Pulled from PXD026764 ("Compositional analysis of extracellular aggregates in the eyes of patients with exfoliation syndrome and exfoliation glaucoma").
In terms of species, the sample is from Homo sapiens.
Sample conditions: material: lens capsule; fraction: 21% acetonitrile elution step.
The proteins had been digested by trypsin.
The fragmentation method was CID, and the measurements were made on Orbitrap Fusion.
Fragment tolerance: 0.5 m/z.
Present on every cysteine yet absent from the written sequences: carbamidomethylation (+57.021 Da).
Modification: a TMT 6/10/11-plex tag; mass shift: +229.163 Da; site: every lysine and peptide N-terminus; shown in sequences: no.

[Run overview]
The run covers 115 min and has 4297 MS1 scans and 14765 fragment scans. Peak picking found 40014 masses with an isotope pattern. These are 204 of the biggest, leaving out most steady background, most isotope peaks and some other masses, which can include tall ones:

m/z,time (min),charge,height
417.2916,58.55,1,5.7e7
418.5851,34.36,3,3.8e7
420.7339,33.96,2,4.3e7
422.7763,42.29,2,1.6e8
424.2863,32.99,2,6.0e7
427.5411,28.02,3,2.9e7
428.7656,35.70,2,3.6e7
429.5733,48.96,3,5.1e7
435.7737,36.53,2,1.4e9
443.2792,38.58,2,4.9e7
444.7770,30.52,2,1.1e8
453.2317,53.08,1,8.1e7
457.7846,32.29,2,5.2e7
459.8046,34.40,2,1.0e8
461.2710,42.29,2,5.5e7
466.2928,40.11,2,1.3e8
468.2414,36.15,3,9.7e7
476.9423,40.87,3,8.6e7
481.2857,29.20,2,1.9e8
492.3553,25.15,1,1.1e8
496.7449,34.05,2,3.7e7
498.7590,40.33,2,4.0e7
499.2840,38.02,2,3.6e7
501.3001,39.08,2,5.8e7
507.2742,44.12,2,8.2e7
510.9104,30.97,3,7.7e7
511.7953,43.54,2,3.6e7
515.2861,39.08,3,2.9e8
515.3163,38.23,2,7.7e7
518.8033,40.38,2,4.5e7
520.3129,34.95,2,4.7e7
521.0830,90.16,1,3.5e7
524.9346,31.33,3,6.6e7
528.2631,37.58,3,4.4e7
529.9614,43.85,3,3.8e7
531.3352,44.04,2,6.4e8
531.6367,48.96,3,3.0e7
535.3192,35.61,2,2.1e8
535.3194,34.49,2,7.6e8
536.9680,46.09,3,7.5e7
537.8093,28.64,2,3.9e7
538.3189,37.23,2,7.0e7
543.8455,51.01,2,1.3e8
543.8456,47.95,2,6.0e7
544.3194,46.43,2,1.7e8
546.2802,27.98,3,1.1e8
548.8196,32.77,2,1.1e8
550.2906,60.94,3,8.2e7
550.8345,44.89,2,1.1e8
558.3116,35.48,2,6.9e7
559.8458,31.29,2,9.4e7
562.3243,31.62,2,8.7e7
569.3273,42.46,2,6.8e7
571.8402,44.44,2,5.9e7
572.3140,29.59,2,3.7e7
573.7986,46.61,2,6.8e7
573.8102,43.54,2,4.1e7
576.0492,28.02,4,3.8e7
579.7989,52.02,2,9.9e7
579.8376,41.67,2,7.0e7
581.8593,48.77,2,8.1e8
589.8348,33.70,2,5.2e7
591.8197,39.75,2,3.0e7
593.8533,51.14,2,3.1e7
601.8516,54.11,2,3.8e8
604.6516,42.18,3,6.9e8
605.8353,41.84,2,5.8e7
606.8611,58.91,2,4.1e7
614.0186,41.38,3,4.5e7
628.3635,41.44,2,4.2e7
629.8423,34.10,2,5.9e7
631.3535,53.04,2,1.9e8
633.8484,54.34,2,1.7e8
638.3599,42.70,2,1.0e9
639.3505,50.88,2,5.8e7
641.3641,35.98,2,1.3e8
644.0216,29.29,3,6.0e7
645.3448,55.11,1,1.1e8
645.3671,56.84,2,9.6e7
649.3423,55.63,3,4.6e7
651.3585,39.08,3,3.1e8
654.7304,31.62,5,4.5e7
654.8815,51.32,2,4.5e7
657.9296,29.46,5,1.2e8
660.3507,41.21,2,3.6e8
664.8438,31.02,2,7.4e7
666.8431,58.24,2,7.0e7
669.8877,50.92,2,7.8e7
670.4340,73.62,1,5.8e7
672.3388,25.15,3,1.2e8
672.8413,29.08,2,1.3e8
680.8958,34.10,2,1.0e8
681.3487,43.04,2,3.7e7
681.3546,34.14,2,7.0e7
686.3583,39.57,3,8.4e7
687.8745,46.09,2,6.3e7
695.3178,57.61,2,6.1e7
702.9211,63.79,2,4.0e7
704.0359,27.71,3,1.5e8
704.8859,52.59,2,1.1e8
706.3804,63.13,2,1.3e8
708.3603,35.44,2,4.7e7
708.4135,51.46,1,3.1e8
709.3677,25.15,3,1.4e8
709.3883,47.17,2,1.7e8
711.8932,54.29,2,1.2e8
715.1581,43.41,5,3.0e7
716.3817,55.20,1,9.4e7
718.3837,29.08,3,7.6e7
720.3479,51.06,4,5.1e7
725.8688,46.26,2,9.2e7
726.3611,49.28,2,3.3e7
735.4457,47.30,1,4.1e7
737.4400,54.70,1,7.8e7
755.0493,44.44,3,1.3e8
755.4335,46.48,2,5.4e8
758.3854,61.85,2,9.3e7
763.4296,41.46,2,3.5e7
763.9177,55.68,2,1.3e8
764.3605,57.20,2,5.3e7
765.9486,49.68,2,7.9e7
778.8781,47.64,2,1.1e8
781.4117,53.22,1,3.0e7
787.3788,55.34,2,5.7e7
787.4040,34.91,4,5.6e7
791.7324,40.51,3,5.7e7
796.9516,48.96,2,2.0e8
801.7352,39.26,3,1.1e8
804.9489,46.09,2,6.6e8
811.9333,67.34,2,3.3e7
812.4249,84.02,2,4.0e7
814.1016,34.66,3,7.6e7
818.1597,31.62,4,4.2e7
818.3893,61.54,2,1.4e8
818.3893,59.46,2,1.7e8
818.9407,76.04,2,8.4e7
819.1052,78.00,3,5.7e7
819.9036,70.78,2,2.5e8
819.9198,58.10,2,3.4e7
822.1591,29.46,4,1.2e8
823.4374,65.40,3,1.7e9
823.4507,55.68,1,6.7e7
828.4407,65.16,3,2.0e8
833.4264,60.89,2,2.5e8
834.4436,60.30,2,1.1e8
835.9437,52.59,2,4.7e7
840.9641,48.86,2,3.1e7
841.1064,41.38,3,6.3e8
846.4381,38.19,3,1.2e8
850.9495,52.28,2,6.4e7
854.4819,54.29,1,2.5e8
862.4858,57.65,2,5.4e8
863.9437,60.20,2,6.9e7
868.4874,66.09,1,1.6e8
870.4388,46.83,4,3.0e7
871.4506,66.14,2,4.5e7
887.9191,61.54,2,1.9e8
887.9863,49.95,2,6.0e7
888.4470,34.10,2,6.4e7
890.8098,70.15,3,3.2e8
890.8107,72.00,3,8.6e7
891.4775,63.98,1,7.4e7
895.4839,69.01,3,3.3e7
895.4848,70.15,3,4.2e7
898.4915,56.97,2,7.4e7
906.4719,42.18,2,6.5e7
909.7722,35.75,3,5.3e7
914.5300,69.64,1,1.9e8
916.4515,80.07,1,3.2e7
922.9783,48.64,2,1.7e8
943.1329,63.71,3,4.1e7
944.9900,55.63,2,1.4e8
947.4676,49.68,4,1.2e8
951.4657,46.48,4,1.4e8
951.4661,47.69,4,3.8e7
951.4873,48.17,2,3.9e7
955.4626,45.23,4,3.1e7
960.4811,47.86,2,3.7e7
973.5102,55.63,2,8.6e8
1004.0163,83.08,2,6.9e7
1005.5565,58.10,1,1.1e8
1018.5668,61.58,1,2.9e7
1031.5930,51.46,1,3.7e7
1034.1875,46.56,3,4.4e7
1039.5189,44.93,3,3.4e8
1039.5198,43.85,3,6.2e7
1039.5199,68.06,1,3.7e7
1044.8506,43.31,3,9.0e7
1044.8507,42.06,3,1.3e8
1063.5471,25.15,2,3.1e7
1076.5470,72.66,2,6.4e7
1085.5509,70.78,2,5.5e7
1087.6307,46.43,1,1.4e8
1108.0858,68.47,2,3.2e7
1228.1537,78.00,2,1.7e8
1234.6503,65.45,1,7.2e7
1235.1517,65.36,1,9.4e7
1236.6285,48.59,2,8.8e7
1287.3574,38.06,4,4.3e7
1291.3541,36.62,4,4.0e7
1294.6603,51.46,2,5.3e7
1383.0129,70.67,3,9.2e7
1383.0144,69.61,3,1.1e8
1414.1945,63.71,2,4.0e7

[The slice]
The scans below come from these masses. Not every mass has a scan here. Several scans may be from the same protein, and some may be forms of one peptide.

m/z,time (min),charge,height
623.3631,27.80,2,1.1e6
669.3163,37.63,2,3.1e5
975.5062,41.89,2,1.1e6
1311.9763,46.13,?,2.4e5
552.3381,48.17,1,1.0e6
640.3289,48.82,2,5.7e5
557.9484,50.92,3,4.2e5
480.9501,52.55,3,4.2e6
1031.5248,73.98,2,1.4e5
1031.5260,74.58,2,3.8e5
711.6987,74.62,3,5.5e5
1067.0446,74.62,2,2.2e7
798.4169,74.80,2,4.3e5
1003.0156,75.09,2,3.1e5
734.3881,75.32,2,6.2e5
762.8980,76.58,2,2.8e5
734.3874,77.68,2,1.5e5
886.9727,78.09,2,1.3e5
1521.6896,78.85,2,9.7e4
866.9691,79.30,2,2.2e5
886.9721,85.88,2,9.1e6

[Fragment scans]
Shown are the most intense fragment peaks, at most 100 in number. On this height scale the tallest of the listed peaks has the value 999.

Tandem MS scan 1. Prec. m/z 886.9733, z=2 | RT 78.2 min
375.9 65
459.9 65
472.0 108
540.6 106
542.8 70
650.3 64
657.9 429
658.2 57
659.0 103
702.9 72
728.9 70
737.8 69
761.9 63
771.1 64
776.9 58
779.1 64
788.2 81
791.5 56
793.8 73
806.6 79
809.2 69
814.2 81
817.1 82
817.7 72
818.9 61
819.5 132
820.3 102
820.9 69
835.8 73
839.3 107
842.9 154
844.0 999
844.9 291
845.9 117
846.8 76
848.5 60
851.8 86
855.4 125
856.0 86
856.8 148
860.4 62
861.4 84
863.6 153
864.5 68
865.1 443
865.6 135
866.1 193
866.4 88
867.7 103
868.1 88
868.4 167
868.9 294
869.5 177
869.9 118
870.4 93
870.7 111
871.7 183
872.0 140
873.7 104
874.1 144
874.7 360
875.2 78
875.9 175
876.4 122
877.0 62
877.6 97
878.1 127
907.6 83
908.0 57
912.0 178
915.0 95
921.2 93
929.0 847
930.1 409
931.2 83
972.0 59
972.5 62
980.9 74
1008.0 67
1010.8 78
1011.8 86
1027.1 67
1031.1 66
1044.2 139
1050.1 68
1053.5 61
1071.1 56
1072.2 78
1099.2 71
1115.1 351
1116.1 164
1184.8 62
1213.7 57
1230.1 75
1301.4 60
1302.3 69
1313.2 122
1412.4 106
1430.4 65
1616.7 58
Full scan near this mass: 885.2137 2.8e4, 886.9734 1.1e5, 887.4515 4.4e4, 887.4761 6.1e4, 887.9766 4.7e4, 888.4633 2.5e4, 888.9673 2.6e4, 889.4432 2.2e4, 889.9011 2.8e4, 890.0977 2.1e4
Candidates:
  LEADAN(+0.98)QVLEWVR, probability 98%
Protein: Carbohydrate sulfotransferase 14 (CHST14, Q8NCH0)
Ion assignments: 459.9 y3; 472.0 b2; 657.9 b4; 844.0 b6; 844.9 b6 M+1; 912.0 y7-NH3; 929.0 y7; 930.1 y7 M+1; 972.0 b7; 1027.1 y8-NH3; 1044.2 y8; 1071.1 b8; 1115.1 y9; 1116.1 y9 M+1; 1230.1 y10; 1301.4 y11; 1313.2 b10; 1412.4 y12-H2O; 1430.4 y12

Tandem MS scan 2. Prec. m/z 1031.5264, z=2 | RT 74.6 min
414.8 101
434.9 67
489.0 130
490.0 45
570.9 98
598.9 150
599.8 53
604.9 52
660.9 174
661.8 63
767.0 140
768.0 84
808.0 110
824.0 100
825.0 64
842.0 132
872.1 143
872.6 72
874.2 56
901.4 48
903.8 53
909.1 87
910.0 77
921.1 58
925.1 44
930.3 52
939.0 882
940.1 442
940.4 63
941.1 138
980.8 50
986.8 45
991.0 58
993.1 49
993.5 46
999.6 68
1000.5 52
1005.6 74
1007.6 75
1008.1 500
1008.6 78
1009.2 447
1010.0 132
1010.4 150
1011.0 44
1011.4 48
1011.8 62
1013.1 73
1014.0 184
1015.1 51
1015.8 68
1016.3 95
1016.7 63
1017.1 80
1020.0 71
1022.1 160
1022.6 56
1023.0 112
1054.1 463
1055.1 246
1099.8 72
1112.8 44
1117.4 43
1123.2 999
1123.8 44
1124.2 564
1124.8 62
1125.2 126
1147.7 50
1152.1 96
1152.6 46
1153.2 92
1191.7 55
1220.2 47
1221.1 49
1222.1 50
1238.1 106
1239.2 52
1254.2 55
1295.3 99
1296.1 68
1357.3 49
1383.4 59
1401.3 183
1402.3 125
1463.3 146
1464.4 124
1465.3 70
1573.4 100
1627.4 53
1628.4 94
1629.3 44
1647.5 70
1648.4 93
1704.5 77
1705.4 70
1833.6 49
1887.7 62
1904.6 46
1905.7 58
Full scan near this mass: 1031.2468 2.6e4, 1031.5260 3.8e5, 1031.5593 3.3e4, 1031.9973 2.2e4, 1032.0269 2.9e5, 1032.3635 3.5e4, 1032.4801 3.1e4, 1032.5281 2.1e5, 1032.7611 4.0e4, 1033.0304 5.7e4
Candidates:
  GAGPSPAGDDVTFPEFLR, probability 99%
Protein: Carbohydrate sulfotransferase 14 (CHST14, Q8NCH0)
Ion assignments: 414.8 b3; 434.9 y3; 570.9 a5; 598.9 b5; 599.8 b5 M+1; 660.9 y5; 661.8 y5 M+1; 767.0 b7; 768.0 b7 M+1; 808.0 y6; 824.0 b8 or y15^2; 909.1 y7; 921.1 b9-H2O; 939.0 b9; 940.1 b9 M+1; 1008.1 y8; 1022.1 parent-H2O^2; 1054.1 b10; 1055.1 b10 M+1; 1123.2 y9; 1153.2 b11; 1220.2 y10-H2O; 1221.1 y10-NH3; 1238.1 y10; 1239.2 y10 M+1; 1254.2 b12; 1295.3 y11; 1296.1 y11 M+1; 1383.4 b13-H2O; 1401.3 b13; 1402.3 b13 M+1; 1463.3 y13; 1464.4 y13 M+1; 1627.4 b15; 1647.5 y15; 1704.5 y16; 1705.4 y16 M+1

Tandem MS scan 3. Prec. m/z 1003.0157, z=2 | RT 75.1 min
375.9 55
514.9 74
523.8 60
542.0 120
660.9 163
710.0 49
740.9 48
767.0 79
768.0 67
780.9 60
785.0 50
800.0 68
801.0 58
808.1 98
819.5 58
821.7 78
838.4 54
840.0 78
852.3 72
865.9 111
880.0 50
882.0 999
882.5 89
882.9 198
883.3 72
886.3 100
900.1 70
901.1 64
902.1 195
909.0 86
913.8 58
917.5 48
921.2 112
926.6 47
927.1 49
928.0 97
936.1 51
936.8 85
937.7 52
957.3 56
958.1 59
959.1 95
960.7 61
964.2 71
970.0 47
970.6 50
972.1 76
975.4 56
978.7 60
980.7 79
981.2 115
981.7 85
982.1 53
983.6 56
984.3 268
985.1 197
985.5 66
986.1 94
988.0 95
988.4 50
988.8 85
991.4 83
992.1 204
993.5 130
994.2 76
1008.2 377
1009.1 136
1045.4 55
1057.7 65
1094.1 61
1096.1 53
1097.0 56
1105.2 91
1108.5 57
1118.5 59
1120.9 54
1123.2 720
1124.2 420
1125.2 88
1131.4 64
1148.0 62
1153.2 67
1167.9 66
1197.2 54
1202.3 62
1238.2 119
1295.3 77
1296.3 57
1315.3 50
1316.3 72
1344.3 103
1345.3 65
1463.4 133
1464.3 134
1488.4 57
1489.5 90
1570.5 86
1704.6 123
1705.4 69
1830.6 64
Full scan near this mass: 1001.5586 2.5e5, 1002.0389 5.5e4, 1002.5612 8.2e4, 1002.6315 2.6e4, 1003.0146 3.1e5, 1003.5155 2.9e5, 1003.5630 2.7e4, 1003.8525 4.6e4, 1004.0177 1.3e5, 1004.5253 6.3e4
Against scan 2, the neutral mass is about 57.02 Da lighter. Recurring here: scan 2's y6, y7, y8, y9, y10, y11, y13 and y16. Shifted by that mass: scan 2's b5 to 542.0 (b4 here), b7 to 710.0 (b6 here), b9 to 882.0 (b8 here), b11 to 1096.1 (b10 here), b12 to 1197.2 (b11 here).
Candidates:
  AGPSPAGDDVTFPEFLR, probability 99%
Protein: Carbohydrate sulfotransferase 14 (CHST14, Q8NCH0)
Ion assignments: 523.8 b4-H2O; 542.0 b4; 660.9 y5; 710.0 b6; 767.0 b7; 808.1 y6; 882.0 b8; 909.0 y7; 993.5 parent-H2O^2; 1008.2 y8; 1009.1 y8 M+1; 1096.1 b10; 1105.2 y9-H2O; 1123.2 y9; 1124.2 y9 M+1; 1197.2 b11; 1238.2 y10; 1295.3 y11; 1296.3 y11 M+1; 1344.3 b12; 1345.3 b12 M+1; 1463.4 y13; 1464.3 y13 M+1; 1570.5 b14; 1704.6 y16; 1705.4 y16 M+1; 1830.6 b16

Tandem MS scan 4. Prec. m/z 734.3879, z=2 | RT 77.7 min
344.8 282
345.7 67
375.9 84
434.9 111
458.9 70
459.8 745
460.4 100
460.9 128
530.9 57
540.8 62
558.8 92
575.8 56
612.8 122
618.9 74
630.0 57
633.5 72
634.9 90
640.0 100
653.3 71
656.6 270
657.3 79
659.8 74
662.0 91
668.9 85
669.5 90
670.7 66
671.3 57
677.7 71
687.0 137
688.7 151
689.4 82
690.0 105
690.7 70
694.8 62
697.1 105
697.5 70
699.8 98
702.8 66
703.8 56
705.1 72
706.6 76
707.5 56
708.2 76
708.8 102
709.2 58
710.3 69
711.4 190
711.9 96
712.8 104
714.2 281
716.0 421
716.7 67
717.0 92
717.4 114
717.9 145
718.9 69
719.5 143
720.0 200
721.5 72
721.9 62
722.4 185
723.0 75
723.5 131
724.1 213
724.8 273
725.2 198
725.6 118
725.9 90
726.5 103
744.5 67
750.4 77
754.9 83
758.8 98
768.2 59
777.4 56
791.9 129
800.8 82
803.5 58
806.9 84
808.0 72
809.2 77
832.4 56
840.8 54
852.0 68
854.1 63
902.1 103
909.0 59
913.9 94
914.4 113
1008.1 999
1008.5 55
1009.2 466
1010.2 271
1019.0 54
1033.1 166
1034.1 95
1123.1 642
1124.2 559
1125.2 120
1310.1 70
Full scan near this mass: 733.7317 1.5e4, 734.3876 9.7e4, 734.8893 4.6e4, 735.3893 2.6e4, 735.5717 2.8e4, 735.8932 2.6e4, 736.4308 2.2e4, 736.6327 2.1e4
Candidates: unknown

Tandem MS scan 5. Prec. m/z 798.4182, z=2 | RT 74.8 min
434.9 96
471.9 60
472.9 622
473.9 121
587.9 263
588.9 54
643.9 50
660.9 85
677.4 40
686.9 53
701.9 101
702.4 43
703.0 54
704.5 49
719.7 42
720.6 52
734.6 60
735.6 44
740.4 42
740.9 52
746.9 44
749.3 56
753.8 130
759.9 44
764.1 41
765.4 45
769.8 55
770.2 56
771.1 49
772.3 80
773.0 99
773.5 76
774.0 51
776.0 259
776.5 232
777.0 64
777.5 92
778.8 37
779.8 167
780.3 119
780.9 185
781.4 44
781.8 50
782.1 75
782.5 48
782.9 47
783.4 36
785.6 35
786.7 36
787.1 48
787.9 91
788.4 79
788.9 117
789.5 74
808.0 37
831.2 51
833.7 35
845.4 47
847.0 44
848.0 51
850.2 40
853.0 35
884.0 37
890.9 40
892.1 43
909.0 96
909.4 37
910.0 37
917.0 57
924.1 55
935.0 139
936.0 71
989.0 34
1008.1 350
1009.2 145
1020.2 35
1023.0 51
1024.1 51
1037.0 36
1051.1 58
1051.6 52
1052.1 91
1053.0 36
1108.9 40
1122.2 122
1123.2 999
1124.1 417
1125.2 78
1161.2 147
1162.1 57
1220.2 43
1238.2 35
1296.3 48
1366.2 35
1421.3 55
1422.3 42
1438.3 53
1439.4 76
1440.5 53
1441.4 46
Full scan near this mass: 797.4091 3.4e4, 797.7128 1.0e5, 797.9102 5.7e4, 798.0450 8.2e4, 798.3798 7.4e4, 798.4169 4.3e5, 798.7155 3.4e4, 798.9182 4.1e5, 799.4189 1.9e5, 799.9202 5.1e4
Compared with scan 3, this peptide measures about 409.20 Da lighter. Recurring here: scan 3's y5, y6, y7, y8, y9 and y10. Shifted by that mass: scan 3's b8 to 472.9 (b3 here), b10 to 686.9 (b5 here), b12 to 935.0 (b7 here), b14 to 1161.2 (b9 here), b16 to 1421.3 (b11 here).
Candidates:
  AGDDVTFPEFLR, probability 95%
Protein: Carbohydrate sulfotransferase 14 (CHST14, Q8NCH0)
Ion assignments: 434.9 y3; 472.9 b3; 473.9 b3 M+1; 587.9 b4; 588.9 b4 M+1; 660.9 y5; 686.9 b5; 788.9 parent-H2O^2; 808.0 y6; 892.1 y7-NH3; 909.0 y7; 917.0 b7-H2O; 935.0 b7; 936.0 b7 M+1; 1008.1 y8; 1009.2 y8 M+1; 1123.2 y9; 1124.1 y9 M+1; 1161.2 b9; 1162.1 b9 M+1; 1220.2 y10-H2O; 1238.2 y10; 1421.3 b11; 1422.3 b11 M+1

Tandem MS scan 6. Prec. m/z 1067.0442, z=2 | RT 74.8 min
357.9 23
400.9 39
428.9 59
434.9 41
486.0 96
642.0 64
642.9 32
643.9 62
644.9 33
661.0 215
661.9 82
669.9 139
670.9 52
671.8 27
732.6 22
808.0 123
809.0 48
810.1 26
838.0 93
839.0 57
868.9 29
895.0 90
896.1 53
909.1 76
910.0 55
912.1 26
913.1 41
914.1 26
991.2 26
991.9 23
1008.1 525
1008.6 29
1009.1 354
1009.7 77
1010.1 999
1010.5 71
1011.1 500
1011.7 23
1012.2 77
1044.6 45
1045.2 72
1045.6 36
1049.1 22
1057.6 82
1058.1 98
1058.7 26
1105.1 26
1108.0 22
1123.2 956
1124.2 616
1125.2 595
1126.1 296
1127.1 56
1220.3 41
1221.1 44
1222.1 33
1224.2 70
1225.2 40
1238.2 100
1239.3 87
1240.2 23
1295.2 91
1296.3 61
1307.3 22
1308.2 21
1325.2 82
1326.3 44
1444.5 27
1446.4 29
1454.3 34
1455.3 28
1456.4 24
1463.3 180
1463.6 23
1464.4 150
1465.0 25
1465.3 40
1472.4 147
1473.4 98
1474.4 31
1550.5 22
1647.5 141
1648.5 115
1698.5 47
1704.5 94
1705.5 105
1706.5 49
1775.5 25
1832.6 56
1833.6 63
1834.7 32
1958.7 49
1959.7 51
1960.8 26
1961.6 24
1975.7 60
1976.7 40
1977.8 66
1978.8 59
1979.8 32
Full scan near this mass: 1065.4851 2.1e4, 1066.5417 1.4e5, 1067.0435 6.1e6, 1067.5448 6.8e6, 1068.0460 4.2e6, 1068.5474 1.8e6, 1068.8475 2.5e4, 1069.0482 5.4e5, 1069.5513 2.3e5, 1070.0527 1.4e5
Compared with scan 2, the neutral mass is about 71.04 Da heavier. Shared peaks include scan 2's y7, y8, y9, y10, y11, y13, y15 and y16. Moved by the same mass: that scan's b3 to 486.0 (b4 here), b5 to 669.9 (b6 here), b7 to 838.0 (b8 here), b9 to 1010.1 (b10 here), b11 to 1224.2 (b12 here).
Candidates:
  AGAGPSPAGDDVTFPEFLR, probability 99%
Protein: Carbohydrate sulfotransferase 14 (CHST14, Q8NCH0)
Ion assignments: 357.9 b2; 400.9 a3; 428.9 b3; 434.9 y3; 486.0 b4; 642.0 a6; 643.9 y5-NH3; 644.9 y5-NH3 M+1; 661.0 y5; 661.9 y5 M+1; 669.9 b6; 670.9 b6 M+1; 808.0 y6; 809.0 y6 M+1; 838.0 b8; 839.0 b8 M+1; 895.0 b9; 896.1 b9 M+1; 909.1 y7; 910.0 y7 M+1; 991.2 y8-NH3; 1008.1 y8; 1010.1 b10; 1057.6 parent-H2O^2; 1105.1 y9-H2O; 1123.2 y9; 1124.2 y9 M+1; 1220.3 y10-H2O; 1224.2 b12; 1225.2 b12 M+1; 1238.2 y10; 1239.3 y10 M+1; 1295.2 y11; 1296.3 y11 M+1; 1307.3 b13-H2O; 1308.2 b13-H2O M+1; 1325.2 b13; 1326.3 b13 M+1; 1446.4 y13-NH3; 1454.3 b14-H2O; 1455.3 b14-H2O M+1; 1463.3 y13; 1472.4 b14; 1473.4 b14 M+1; 1550.5 y14; 1647.5 y15; 1648.5 y15 M+1; 1698.5 b16; 1704.5 y16; 1705.5 y16 M+1; 1775.5 y17; 1832.6 y18; 1833.6 y18 M+1

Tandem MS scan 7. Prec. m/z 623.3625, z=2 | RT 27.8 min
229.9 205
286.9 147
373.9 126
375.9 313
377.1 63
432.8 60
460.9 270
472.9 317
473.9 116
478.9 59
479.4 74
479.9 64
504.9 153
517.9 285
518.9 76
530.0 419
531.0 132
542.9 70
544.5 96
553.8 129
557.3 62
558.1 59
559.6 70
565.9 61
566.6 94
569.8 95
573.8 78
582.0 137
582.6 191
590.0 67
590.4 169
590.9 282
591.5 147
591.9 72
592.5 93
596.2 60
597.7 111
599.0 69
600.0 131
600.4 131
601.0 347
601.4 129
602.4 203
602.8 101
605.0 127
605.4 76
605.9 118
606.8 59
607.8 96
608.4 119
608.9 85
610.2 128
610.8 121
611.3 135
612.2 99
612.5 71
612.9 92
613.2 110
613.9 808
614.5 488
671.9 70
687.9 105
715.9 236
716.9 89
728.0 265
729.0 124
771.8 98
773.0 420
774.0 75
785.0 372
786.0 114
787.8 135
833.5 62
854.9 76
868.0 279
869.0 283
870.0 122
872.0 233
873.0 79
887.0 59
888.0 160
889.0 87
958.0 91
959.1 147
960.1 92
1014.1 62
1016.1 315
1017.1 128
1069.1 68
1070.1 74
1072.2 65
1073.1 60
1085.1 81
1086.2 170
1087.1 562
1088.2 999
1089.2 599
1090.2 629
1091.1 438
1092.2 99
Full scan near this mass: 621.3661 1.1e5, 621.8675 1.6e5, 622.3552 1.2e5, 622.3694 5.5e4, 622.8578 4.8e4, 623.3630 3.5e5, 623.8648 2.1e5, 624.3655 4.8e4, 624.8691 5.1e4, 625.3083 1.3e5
Candidates:
  GSSGPTGPK, probability 90%
Protein: Collagen alpha-1(V) chain (COL5A1, P20908)
Ion assignments: 286.9 b1; 373.9 b2; 375.9 y1; 377.1 y1 M+1; 432.8 a3; 460.9 b3; 472.9 y2; 473.9 y2 M+1; 479.9 y8^2; 517.9 b4; 518.9 b4 M+1; 530.0 y3; 531.0 y3 M+1; 613.9 parent-H2O^2; 715.9 b6; 716.9 b6 M+1; 728.0 y5; 729.0 y5 M+1; 773.0 b7; 774.0 b7 M+1; 785.0 y6; 786.0 y6 M+1; 959.1 y8; 960.1 y8 M+1

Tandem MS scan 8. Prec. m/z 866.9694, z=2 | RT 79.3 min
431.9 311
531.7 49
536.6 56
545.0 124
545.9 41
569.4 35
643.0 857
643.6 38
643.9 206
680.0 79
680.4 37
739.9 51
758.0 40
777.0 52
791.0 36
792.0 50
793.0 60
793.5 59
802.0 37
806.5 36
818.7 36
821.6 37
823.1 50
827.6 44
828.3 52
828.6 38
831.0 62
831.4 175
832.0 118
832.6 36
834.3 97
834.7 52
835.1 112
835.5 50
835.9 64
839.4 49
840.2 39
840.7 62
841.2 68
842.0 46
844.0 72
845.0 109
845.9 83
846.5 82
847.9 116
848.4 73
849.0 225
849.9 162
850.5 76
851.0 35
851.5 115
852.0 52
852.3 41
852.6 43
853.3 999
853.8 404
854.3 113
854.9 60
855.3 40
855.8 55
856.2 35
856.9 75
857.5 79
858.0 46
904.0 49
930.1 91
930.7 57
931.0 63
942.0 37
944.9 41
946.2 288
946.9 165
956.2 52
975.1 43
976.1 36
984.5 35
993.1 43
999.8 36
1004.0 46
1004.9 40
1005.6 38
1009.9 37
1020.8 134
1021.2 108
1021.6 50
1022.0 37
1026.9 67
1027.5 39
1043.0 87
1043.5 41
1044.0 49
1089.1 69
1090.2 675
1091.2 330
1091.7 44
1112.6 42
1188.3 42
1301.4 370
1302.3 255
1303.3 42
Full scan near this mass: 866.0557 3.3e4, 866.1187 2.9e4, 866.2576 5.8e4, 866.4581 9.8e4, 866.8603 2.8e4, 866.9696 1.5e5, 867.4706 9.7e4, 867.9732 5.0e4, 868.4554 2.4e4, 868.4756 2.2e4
Candidates:
  SDLVFLADLRPEE, probability 90%
Protein: Carbohydrate sulfotransferase 14 (CHST14, Q8NCH0)
Ion assignments: 431.9 b2; 545.0 b3; 545.9 b3 M+1; 643.0 y5; 758.0 y6; 975.1 b7; 1090.2 b8; 1091.2 b8 M+1; 1188.3 y10; 1301.4 y11; 1302.3 y11 M+1

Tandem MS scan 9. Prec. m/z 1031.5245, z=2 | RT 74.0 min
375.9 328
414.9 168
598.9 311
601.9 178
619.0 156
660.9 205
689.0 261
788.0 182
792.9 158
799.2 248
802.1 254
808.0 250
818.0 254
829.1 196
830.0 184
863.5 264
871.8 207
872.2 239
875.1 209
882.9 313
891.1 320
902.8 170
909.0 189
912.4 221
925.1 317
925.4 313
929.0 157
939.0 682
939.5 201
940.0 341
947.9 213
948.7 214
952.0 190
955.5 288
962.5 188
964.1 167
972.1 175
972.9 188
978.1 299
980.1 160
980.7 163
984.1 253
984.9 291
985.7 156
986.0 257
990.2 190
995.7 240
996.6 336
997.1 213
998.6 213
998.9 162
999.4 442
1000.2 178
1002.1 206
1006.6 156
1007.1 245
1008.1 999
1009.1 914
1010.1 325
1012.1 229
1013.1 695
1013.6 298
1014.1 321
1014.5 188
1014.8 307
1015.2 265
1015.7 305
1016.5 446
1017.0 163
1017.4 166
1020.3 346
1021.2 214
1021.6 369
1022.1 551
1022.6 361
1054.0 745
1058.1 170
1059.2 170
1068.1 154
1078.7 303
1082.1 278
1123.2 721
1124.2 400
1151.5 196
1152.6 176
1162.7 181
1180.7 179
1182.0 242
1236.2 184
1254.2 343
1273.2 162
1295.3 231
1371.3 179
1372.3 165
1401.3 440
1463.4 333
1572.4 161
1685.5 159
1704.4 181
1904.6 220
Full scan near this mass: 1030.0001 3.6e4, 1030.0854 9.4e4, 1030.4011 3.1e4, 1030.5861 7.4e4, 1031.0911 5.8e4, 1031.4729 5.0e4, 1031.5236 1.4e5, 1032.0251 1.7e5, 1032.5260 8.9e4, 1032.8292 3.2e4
Same precursor as scan 2. The peaks in common include scan 2's y5, y6, y7, y8, y9, y11, y13 and y16.
Candidates:
  GAGPSPAGDDVTFPEFLR, probability 95%
Protein: Carbohydrate sulfotransferase 14 (CHST14, Q8NCH0)
Ion assignments: 414.9 b3; 598.9 b5; 660.9 y5; 808.0 y6; 909.0 y7; 939.0 b9; 990.2 y8-H2O; 1008.1 y8; 1022.1 parent-H2O^2; 1054.0 b10; 1123.2 y9; 1124.2 y9 M+1; 1236.2 b12-H2O; 1254.2 b12; 1295.3 y11; 1401.3 b13; 1463.4 y13; 1704.4 y16

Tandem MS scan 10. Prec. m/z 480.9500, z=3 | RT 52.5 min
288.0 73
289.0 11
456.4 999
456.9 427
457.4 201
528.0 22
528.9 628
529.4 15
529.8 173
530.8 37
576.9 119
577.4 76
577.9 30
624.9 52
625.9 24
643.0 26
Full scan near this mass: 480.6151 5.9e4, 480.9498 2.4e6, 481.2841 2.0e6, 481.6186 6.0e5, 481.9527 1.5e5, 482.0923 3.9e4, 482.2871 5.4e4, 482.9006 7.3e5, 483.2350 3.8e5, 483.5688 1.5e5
Candidates:
  LADLRPEEIR, probability 55%
Protein: Carbohydrate sulfotransferase 14 (CHST14, Q8NCH0), if the peptide is right
Ion assignments: 288.0 y2; 456.4 y7^2; 528.0 y4-H2O; 528.9 b3; 576.9 b8^2; 643.0 y5

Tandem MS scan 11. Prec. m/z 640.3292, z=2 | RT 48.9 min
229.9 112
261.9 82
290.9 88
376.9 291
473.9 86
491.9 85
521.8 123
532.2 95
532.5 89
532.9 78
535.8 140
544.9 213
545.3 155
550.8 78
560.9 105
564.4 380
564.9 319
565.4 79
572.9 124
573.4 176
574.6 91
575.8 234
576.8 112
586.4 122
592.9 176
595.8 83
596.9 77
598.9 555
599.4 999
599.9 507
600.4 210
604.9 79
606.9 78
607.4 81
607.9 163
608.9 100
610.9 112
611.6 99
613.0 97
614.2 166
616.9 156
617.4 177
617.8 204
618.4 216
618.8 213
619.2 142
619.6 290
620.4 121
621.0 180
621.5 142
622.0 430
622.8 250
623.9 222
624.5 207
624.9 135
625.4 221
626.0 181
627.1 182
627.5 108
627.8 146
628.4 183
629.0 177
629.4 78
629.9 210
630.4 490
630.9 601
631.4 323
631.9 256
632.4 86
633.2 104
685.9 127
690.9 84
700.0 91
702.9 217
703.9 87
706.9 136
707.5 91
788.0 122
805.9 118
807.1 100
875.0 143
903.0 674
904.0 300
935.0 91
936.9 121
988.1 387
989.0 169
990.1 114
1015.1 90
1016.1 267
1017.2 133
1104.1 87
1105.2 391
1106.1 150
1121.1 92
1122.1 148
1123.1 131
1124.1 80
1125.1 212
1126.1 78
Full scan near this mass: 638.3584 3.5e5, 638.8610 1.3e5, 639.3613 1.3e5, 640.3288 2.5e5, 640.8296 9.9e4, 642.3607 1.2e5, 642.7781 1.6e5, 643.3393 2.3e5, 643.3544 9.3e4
Candidates:
  LMSNLDSN(+0.98)R, probability 55%
Protein: Protein S100-A4 (S100A4, P26447), if the peptide is right
Ion assignments: 376.9 y3; 473.9 b2 or y4-H2O; 491.9 y4; 532.9 a3; 560.9 b3; 604.9 y5; 630.9 parent-H2O^2; 805.9 y7; 903.0 b6; 904.0 b6 M+1; 936.9 y8; 1105.2 b8; 1106.1 b8 M+1

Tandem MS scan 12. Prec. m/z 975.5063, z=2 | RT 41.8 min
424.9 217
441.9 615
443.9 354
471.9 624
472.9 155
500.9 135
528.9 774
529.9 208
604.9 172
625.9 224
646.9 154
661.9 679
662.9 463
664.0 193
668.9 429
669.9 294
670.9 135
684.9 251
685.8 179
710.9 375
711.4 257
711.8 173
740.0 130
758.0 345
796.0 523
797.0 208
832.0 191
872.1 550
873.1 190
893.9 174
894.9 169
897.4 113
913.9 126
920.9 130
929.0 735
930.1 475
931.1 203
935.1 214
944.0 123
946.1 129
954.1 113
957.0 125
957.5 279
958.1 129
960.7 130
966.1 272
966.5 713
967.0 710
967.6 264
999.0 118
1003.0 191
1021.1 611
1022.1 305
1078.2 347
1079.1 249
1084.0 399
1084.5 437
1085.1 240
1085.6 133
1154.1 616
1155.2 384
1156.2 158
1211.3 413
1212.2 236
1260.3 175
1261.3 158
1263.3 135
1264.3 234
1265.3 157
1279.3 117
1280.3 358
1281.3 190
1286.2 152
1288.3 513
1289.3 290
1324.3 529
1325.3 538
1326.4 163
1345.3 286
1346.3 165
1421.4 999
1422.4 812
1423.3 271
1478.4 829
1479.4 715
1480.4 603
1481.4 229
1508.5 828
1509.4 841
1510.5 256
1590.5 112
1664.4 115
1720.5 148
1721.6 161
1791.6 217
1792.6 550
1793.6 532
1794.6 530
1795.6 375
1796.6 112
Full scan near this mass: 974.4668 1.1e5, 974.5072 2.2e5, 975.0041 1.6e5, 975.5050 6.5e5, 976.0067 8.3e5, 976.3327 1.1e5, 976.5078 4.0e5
Candidates:
  GGQGPP(+15.99)GPQGPIGYP(+15.99)GPR, probability 60%
Protein: Collagen alpha-1(V) chain (COL5A1, P20908), if the peptide is right
Ion assignments: 424.9 y4-NH3; 441.9 y4; 443.9 a3; 471.9 b3; 472.9 b3 M+1; 500.9 a4; 528.9 b4; 529.9 b4 M+1; 604.9 y5; 625.9 b5; 661.9 y6; 796.0 b7; 797.0 b7 M+1; 832.0 y17^2; 872.1 y8; 873.1 y8 M+1; 929.0 y9; 930.1 y9 M+1; 966.5 parent-H2O^2; 1021.1 b9; 1022.1 b9 M+1; 1078.2 b10; 1079.1 b10 M+1; 1154.1 y11; 1155.2 y11 M+1; 1211.3 y12; 1212.2 y12 M+1; 1260.3 a12; 1288.3 b12; 1289.3 b12 M+1; 1324.3 y13; 1325.3 y13 M+1; 1345.3 b13; 1346.3 b13 M+1; 1421.4 y14; 1422.4 y14 M+1; 1478.4 y15; 1479.4 y15 M+1; 1508.5 b14; 1509.4 b14 M+1

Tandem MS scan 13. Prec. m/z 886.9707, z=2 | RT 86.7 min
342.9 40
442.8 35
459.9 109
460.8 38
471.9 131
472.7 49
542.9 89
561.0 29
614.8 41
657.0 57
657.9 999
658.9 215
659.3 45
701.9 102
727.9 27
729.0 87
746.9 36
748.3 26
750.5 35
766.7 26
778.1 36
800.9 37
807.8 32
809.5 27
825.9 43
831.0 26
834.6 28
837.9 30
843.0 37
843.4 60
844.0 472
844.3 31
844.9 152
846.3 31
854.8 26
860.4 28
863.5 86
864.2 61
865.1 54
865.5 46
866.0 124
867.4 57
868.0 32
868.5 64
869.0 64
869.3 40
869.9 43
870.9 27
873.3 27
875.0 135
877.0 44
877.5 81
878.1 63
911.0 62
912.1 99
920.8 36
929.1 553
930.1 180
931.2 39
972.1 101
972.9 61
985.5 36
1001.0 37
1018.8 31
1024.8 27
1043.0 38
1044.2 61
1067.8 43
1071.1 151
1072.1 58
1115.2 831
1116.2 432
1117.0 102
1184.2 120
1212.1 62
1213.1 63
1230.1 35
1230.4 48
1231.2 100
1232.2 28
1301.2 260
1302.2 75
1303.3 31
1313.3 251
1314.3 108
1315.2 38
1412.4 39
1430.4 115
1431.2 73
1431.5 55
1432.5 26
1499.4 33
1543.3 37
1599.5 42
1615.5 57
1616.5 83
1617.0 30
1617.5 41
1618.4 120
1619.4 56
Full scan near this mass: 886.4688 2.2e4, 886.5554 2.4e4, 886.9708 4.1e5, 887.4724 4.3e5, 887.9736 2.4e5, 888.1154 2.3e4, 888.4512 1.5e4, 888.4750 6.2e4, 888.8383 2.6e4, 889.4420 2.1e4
The same precursor as scan 1, but 9 min later. Shared peaks include that scan's b8, b10, y3, y7, y8, y9, y11 and y12.
Candidates:
  LEADAN(+0.98)QVLEWVR, probability 55%
  LEADANQ(+0.98)VLEWVR, probability 40%
Localization is not certain.
Protein: Carbohydrate sulfotransferase 14 (CHST14, Q8NCH0)
Ion assignments for the leading candidate: 342.9 b1; 442.8 y3-NH3; 459.9 y3; 460.8 y3 M+1; 471.9 b2; 472.7 b2 M+1; 542.9 b3; 657.9 b4; 658.9 b4 M+1; 701.9 y5; 729.0 b5; 825.9 b6-H2O; 844.0 b6; 877.5 parent-H2O^2; 912.1 y7-NH3; 929.1 y7; 930.1 y7 M+1; 972.1 b7; 972.9 b7 M+1; 1044.2 y8; 1071.1 b8; 1072.1 b8 M+1; 1115.2 y9; 1116.2 y9 M+1; 1184.2 b9; 1212.1 y10-H2O; 1301.2 y11; 1302.2 y11 M+1; 1313.3 b10; 1314.3 b10 M+1; 1430.4 y12; 1431.2 y12 M+1; 1499.4 b11

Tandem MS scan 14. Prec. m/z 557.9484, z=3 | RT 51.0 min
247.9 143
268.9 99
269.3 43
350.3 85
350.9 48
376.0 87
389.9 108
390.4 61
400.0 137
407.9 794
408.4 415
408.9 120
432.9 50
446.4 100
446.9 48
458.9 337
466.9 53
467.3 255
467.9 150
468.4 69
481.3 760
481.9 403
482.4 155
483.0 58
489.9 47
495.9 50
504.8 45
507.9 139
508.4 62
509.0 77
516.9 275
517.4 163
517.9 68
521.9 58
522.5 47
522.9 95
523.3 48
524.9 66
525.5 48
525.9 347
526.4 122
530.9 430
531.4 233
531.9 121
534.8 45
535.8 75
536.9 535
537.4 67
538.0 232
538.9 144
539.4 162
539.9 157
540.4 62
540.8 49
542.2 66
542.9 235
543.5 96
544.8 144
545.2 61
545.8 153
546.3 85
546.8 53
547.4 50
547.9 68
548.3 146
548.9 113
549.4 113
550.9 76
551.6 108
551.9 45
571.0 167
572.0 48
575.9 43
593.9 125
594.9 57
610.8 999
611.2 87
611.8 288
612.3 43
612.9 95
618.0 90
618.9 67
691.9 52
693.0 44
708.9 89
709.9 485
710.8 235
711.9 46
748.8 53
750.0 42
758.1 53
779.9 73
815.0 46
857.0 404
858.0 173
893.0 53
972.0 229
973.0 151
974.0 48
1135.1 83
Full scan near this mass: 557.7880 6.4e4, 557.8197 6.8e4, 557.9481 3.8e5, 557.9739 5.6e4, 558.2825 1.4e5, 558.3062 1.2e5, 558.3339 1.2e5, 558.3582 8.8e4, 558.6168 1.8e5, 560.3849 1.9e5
Candidates:
  AVHYDFVGSYER, probability 95%
Protein: Carbohydrate sulfotransferase 14 (CHST14, Q8NCH0)
Ion assignments: 268.9 b3^2; 350.3 b4^2; 400.0 b2; 407.9 b5^2; 466.9 y3; 481.3 b6^2; 530.9 b7^2; 536.9 b3; 551.6 parent-H2O^3; 593.9 y5-NH3 or b9-H2O^2; 610.8 y5; 709.9 y6; 710.8 y6 M+1; 815.0 b5; 857.0 y7; 858.0 y7 M+1; 972.0 y8; 973.0 y8 M+1; 1135.1 y9

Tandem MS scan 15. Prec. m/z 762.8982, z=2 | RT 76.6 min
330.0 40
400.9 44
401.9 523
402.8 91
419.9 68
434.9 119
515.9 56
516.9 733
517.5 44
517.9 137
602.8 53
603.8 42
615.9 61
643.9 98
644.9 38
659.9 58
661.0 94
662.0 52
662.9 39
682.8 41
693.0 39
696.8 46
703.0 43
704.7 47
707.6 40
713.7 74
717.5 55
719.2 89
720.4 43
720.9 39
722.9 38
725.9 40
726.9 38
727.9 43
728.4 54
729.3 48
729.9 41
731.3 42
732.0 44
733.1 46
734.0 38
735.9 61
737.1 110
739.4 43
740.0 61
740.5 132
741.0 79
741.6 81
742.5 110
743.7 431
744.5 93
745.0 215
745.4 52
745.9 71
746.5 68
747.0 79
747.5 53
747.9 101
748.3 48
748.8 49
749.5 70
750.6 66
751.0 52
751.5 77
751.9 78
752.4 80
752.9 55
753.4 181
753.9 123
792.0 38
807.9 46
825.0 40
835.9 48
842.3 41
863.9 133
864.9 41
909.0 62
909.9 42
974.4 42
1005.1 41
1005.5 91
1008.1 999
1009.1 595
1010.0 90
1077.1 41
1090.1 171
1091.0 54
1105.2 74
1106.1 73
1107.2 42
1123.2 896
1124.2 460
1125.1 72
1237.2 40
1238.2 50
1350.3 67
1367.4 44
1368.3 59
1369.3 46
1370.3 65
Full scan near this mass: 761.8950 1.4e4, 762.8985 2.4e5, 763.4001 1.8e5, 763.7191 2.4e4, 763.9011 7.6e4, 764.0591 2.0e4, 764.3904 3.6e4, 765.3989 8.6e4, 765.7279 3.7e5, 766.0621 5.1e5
Compared with scan 5, this peptide measures about 71.04 Da lighter. The peaks in common include that scan's y3, y5, y7, y8, y9 and y10. Moved by the same mass: that scan's b3 to 401.9 (b2 here), b4 to 516.9 (b3 here), b5 to 615.9 (b4 here), b9 to 1090.1 (b8 here), b11 to 1350.3 (b10 here).
Candidates:
  GDDVTFPEFLR, probability 90%
Protein: Carbohydrate sulfotransferase 14 (CHST14, Q8NCH0)
Ion assignments: 401.9 b2; 402.8 b2 M+1; 434.9 y3; 516.9 b3; 615.9 b4; 643.9 y5-NH3; 644.9 y5-NH3 M+1; 661.0 y5; 662.0 y5 M+1; 909.0 y7; 909.9 y7 M+1; 1008.1 y8; 1009.1 y8 M+1; 1090.1 b8; 1091.0 b8 M+1; 1105.2 y9-H2O; 1123.2 y9; 1124.2 y9 M+1; 1237.2 b9; 1238.2 y10; 1350.3 b10

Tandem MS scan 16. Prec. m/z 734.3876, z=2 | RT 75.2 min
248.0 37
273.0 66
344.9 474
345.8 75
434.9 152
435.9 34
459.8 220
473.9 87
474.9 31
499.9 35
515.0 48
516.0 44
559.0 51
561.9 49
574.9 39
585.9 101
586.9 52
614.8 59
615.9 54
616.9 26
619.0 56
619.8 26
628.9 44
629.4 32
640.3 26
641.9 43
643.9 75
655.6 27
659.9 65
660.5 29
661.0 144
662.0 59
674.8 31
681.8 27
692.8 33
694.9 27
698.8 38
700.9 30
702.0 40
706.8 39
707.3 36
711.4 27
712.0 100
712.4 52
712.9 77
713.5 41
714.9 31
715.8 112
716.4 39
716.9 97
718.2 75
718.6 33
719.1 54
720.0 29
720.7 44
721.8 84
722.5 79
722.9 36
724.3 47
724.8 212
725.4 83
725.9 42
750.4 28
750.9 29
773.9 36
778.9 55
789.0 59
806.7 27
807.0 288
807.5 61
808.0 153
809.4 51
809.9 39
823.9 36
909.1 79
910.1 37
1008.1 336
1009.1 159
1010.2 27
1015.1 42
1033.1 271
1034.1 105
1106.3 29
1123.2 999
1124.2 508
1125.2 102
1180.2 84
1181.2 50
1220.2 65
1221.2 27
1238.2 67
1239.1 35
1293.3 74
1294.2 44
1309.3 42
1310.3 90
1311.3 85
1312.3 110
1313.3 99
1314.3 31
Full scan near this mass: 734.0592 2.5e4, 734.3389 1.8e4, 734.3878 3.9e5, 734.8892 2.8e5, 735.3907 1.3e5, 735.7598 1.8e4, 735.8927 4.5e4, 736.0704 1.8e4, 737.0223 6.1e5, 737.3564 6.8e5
Compared with scan 15, the neutral mass is about 57.02 Da lighter. Shared peaks include that scan's y3, y5, y7, y8 and y9. Moved by the same mass: scan 15's b2 to 344.9 (b1 here), b3 to 459.8 (b2 here), b4 to 559.0 (b3 here), b8 to 1033.1 (b7 here), b9 to 1180.2 (b8 here).
Candidates:
  DDVTFPEFLR, probability 99%
Protein: Carbohydrate sulfotransferase 14 (CHST14, Q8NCH0)
Ion assignments: 344.9 b1; 434.9 y3; 435.9 y3 M+1; 459.8 b2; 559.0 b3; 659.9 b4; 661.0 y5; 662.0 y5 M+1; 789.0 b5-H2O; 807.0 b5; 808.0 y6; 909.1 y7; 910.1 y7 M+1; 1008.1 y8; 1009.1 y8 M+1; 1015.1 b7-H2O; 1033.1 b7; 1034.1 b7 M+1; 1123.2 y9; 1124.2 y9 M+1; 1180.2 b8; 1181.2 b8 M+1; 1293.3 b9; 1294.2 b9 M+1

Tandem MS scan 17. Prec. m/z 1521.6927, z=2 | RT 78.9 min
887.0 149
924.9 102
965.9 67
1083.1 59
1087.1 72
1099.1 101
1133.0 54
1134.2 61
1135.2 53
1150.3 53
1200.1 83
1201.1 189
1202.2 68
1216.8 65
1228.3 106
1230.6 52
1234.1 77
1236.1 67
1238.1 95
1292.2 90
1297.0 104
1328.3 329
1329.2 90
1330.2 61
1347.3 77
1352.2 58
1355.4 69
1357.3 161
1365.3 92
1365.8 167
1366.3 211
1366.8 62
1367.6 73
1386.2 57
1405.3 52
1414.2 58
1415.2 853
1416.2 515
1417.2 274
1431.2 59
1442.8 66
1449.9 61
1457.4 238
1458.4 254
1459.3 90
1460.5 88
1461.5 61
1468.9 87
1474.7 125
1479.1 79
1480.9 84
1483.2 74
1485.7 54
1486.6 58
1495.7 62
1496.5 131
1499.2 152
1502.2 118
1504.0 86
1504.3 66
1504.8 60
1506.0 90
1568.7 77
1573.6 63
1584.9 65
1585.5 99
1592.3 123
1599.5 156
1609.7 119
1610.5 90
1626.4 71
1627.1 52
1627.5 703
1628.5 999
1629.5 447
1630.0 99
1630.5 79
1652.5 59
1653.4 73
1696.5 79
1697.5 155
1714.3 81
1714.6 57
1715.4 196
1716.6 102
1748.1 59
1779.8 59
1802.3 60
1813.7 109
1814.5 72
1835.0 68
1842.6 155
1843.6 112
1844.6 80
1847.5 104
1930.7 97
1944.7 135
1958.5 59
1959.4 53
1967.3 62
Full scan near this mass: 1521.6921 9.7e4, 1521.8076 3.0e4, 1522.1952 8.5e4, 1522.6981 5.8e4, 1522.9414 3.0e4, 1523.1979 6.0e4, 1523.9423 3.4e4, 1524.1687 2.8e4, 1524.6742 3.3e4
Candidates:
  NSVDELNNNVEAVSQTSSSSFQYMY, probability 30%
Protein: Fibrinogen beta chain (FGB, P02675), if the peptide is right
Ion assignments: 924.9 y7; 1099.1 y9; 1200.1 y10; 1328.3 b10 or y11; 1415.2 y12; 1416.2 y12 M+1; 1457.4 b11; 1458.4 b11 M+1; 1585.5 y14; 1599.5 a13; 1627.5 b13; 1697.5 b14-NH3; 1714.3 y15; 1714.6 b14; 1842.6 b15; 1843.6 b15 M+1

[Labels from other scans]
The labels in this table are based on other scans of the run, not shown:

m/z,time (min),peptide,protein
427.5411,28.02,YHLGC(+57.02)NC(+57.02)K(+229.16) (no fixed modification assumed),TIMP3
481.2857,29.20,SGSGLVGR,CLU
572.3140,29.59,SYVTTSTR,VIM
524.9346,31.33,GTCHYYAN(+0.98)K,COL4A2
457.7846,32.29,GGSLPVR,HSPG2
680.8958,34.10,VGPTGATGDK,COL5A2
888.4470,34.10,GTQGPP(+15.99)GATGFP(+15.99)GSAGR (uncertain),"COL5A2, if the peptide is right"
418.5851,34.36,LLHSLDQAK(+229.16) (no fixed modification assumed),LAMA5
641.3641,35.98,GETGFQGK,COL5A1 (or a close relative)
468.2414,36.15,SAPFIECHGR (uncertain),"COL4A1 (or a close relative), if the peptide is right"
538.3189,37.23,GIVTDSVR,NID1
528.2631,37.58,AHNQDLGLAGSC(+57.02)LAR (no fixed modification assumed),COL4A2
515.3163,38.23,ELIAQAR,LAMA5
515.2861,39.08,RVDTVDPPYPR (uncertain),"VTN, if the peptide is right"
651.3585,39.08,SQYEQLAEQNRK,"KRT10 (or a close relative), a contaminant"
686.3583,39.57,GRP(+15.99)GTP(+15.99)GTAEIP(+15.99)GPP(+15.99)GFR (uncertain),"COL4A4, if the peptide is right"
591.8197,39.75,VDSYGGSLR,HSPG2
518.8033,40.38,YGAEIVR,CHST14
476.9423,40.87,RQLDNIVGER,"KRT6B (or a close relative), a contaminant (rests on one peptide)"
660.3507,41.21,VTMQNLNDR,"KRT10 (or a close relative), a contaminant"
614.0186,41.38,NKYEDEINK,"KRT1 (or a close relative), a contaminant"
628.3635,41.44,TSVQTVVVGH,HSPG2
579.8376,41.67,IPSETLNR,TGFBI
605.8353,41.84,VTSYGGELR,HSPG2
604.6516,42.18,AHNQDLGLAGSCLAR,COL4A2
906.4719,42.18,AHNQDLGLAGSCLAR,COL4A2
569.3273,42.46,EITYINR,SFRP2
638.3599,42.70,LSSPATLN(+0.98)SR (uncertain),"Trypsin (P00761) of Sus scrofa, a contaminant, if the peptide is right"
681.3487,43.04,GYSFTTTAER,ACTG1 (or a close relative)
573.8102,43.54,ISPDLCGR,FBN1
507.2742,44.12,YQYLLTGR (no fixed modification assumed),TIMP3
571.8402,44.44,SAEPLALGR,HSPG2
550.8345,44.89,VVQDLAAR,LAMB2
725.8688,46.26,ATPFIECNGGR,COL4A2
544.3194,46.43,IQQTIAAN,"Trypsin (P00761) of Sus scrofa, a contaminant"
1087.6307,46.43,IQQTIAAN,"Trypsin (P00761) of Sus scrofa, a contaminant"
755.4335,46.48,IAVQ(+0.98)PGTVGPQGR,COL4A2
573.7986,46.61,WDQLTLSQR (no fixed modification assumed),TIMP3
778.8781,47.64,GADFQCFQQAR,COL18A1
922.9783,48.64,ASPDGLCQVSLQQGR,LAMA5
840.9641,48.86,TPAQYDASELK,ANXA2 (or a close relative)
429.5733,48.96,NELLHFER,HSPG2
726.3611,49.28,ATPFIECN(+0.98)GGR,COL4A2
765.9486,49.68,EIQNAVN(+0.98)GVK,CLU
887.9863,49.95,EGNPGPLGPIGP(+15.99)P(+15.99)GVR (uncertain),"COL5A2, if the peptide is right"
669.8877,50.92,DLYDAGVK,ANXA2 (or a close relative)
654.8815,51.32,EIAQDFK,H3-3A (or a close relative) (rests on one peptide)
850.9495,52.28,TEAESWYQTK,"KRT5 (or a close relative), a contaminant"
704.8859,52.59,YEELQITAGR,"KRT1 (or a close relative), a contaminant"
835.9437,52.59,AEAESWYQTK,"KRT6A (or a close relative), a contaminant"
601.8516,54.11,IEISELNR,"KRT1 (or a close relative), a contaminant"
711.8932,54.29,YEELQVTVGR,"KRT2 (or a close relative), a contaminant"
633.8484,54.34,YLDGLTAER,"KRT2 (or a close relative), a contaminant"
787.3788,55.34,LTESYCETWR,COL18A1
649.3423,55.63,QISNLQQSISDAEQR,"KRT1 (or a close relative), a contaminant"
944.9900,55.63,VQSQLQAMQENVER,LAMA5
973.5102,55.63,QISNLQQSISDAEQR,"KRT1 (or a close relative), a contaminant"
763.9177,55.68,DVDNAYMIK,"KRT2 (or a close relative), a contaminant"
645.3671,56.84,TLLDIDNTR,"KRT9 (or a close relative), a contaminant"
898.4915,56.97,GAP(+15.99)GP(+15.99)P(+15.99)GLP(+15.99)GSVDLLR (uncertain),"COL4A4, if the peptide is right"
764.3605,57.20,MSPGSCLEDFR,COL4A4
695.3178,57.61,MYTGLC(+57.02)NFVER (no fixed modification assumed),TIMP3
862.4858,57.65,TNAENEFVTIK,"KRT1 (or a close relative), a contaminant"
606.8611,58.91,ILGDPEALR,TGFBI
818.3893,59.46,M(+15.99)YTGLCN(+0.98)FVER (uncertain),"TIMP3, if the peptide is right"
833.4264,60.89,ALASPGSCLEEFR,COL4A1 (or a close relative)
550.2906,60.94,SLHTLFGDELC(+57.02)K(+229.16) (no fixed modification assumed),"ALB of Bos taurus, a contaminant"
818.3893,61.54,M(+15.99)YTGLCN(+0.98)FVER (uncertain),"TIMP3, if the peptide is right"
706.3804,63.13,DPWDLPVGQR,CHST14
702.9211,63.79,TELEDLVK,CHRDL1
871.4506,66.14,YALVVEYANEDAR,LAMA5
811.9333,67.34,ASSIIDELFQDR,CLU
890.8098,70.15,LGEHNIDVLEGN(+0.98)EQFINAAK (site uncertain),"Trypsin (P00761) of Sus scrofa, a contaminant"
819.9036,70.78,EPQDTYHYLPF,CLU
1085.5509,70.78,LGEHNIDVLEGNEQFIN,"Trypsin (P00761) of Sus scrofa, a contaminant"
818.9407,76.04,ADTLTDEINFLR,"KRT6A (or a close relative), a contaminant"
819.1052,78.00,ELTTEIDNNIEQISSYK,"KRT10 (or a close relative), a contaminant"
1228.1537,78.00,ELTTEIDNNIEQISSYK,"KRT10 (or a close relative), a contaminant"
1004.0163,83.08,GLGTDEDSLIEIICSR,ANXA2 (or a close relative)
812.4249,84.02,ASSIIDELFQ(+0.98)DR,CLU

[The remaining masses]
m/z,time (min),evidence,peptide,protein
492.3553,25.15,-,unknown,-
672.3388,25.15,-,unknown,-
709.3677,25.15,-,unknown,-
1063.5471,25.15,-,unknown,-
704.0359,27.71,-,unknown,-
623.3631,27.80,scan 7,GSSGPTGPK,COL5A1
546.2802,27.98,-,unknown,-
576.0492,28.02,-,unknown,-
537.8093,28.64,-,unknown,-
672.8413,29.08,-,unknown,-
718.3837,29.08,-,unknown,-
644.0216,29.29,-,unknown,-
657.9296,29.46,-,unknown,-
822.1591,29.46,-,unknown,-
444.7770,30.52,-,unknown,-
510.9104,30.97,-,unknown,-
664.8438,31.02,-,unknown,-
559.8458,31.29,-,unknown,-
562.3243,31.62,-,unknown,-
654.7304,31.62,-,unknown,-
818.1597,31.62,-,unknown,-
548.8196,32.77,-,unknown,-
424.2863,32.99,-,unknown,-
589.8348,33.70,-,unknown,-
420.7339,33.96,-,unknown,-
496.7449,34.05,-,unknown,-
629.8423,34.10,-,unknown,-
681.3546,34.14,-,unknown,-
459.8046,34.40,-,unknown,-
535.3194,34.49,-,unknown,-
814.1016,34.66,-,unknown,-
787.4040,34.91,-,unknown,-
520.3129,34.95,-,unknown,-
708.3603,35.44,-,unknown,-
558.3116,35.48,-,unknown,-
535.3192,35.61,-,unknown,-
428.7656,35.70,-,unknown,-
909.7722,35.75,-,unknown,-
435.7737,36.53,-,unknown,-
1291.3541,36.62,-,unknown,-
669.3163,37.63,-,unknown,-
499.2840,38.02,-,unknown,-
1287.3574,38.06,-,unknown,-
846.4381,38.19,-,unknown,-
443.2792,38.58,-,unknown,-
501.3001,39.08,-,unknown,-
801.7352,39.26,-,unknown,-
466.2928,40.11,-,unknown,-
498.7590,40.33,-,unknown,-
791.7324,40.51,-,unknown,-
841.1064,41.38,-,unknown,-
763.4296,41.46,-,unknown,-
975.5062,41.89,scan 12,GGQGPP(+15.99)GPQGPIGYP(+15.99)GPR (uncertain),"COL5A1, if the peptide is right"
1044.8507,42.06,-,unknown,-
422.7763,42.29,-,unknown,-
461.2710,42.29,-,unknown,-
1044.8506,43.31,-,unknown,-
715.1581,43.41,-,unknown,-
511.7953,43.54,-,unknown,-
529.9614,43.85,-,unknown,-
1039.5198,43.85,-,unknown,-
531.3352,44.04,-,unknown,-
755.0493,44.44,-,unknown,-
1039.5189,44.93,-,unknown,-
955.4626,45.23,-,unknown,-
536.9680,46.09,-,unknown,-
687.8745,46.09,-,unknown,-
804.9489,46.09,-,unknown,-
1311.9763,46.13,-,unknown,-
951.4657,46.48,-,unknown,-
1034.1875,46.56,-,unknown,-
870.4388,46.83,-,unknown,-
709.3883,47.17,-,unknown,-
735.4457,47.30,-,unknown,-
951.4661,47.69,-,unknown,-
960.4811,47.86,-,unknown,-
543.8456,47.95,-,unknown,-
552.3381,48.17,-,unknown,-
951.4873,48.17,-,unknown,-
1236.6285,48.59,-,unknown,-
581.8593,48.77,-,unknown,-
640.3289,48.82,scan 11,LMSNLDSN(+0.98)R (uncertain),"S100A4, if the peptide is right"
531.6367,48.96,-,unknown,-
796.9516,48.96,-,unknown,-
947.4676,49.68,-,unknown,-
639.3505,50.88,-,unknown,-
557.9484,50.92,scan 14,AVHYDFVGSYER,CHST14
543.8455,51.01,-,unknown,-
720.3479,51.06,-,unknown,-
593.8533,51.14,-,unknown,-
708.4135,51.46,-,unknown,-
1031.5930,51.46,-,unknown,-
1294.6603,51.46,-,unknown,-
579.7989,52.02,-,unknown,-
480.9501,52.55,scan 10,LADLRPEEIR (uncertain),"CHST14, if the peptide is right"
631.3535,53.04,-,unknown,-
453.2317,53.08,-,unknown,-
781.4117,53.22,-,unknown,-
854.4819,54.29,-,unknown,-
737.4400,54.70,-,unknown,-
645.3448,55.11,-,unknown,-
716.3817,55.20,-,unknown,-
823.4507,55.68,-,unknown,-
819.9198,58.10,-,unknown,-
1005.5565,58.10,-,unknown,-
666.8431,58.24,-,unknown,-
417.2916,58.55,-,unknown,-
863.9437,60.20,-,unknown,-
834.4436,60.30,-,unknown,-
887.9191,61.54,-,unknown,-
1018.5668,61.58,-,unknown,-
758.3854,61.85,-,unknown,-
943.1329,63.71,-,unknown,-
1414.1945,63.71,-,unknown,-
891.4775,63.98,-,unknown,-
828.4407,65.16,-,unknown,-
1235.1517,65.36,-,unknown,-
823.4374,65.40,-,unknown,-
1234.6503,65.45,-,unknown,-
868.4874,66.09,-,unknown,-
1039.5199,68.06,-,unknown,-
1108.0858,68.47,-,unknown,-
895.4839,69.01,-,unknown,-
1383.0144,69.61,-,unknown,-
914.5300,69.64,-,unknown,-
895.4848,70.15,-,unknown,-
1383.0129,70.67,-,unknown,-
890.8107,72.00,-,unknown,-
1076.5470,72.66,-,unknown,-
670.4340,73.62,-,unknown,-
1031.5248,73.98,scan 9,GAGPSPAGDDVTFPEFLR,CHST14
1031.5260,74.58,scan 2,GAGPSPAGDDVTFPEFLR,CHST14
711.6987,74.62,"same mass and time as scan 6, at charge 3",AGAGPSPAGDDVTFPEFLR,CHST14
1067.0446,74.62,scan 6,AGAGPSPAGDDVTFPEFLR,CHST14
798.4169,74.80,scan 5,AGDDVTFPEFLR,CHST14
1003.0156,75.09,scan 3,AGPSPAGDDVTFPEFLR,CHST14
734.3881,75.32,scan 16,DDVTFPEFLR,CHST14
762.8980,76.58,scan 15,GDDVTFPEFLR,CHST14
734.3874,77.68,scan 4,unknown,-
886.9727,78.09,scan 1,LEADAN(+0.98)QVLEWVR,CHST14
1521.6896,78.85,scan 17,NSVDELNNNVEAVSQTSSSSFQYMY (only a guess),"FGB, if the peptide is right"
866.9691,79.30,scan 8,SDLVFLADLRPEE,CHST14
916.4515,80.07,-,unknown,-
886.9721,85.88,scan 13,LEADAN(+0.98)QVLEWVR (site uncertain),CHST14
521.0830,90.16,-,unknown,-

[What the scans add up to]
- Scans 1, 2, 3, 5, 6, 8, 9, 13, 14, 15 and 16: 9 peptides of Carbohydrate sulfotransferase 14 (CHST14, Q8NCH0). These scans cover residues 186-198, 247-265 and 290-314 of its 376 residues. Scan 10 may belong here too.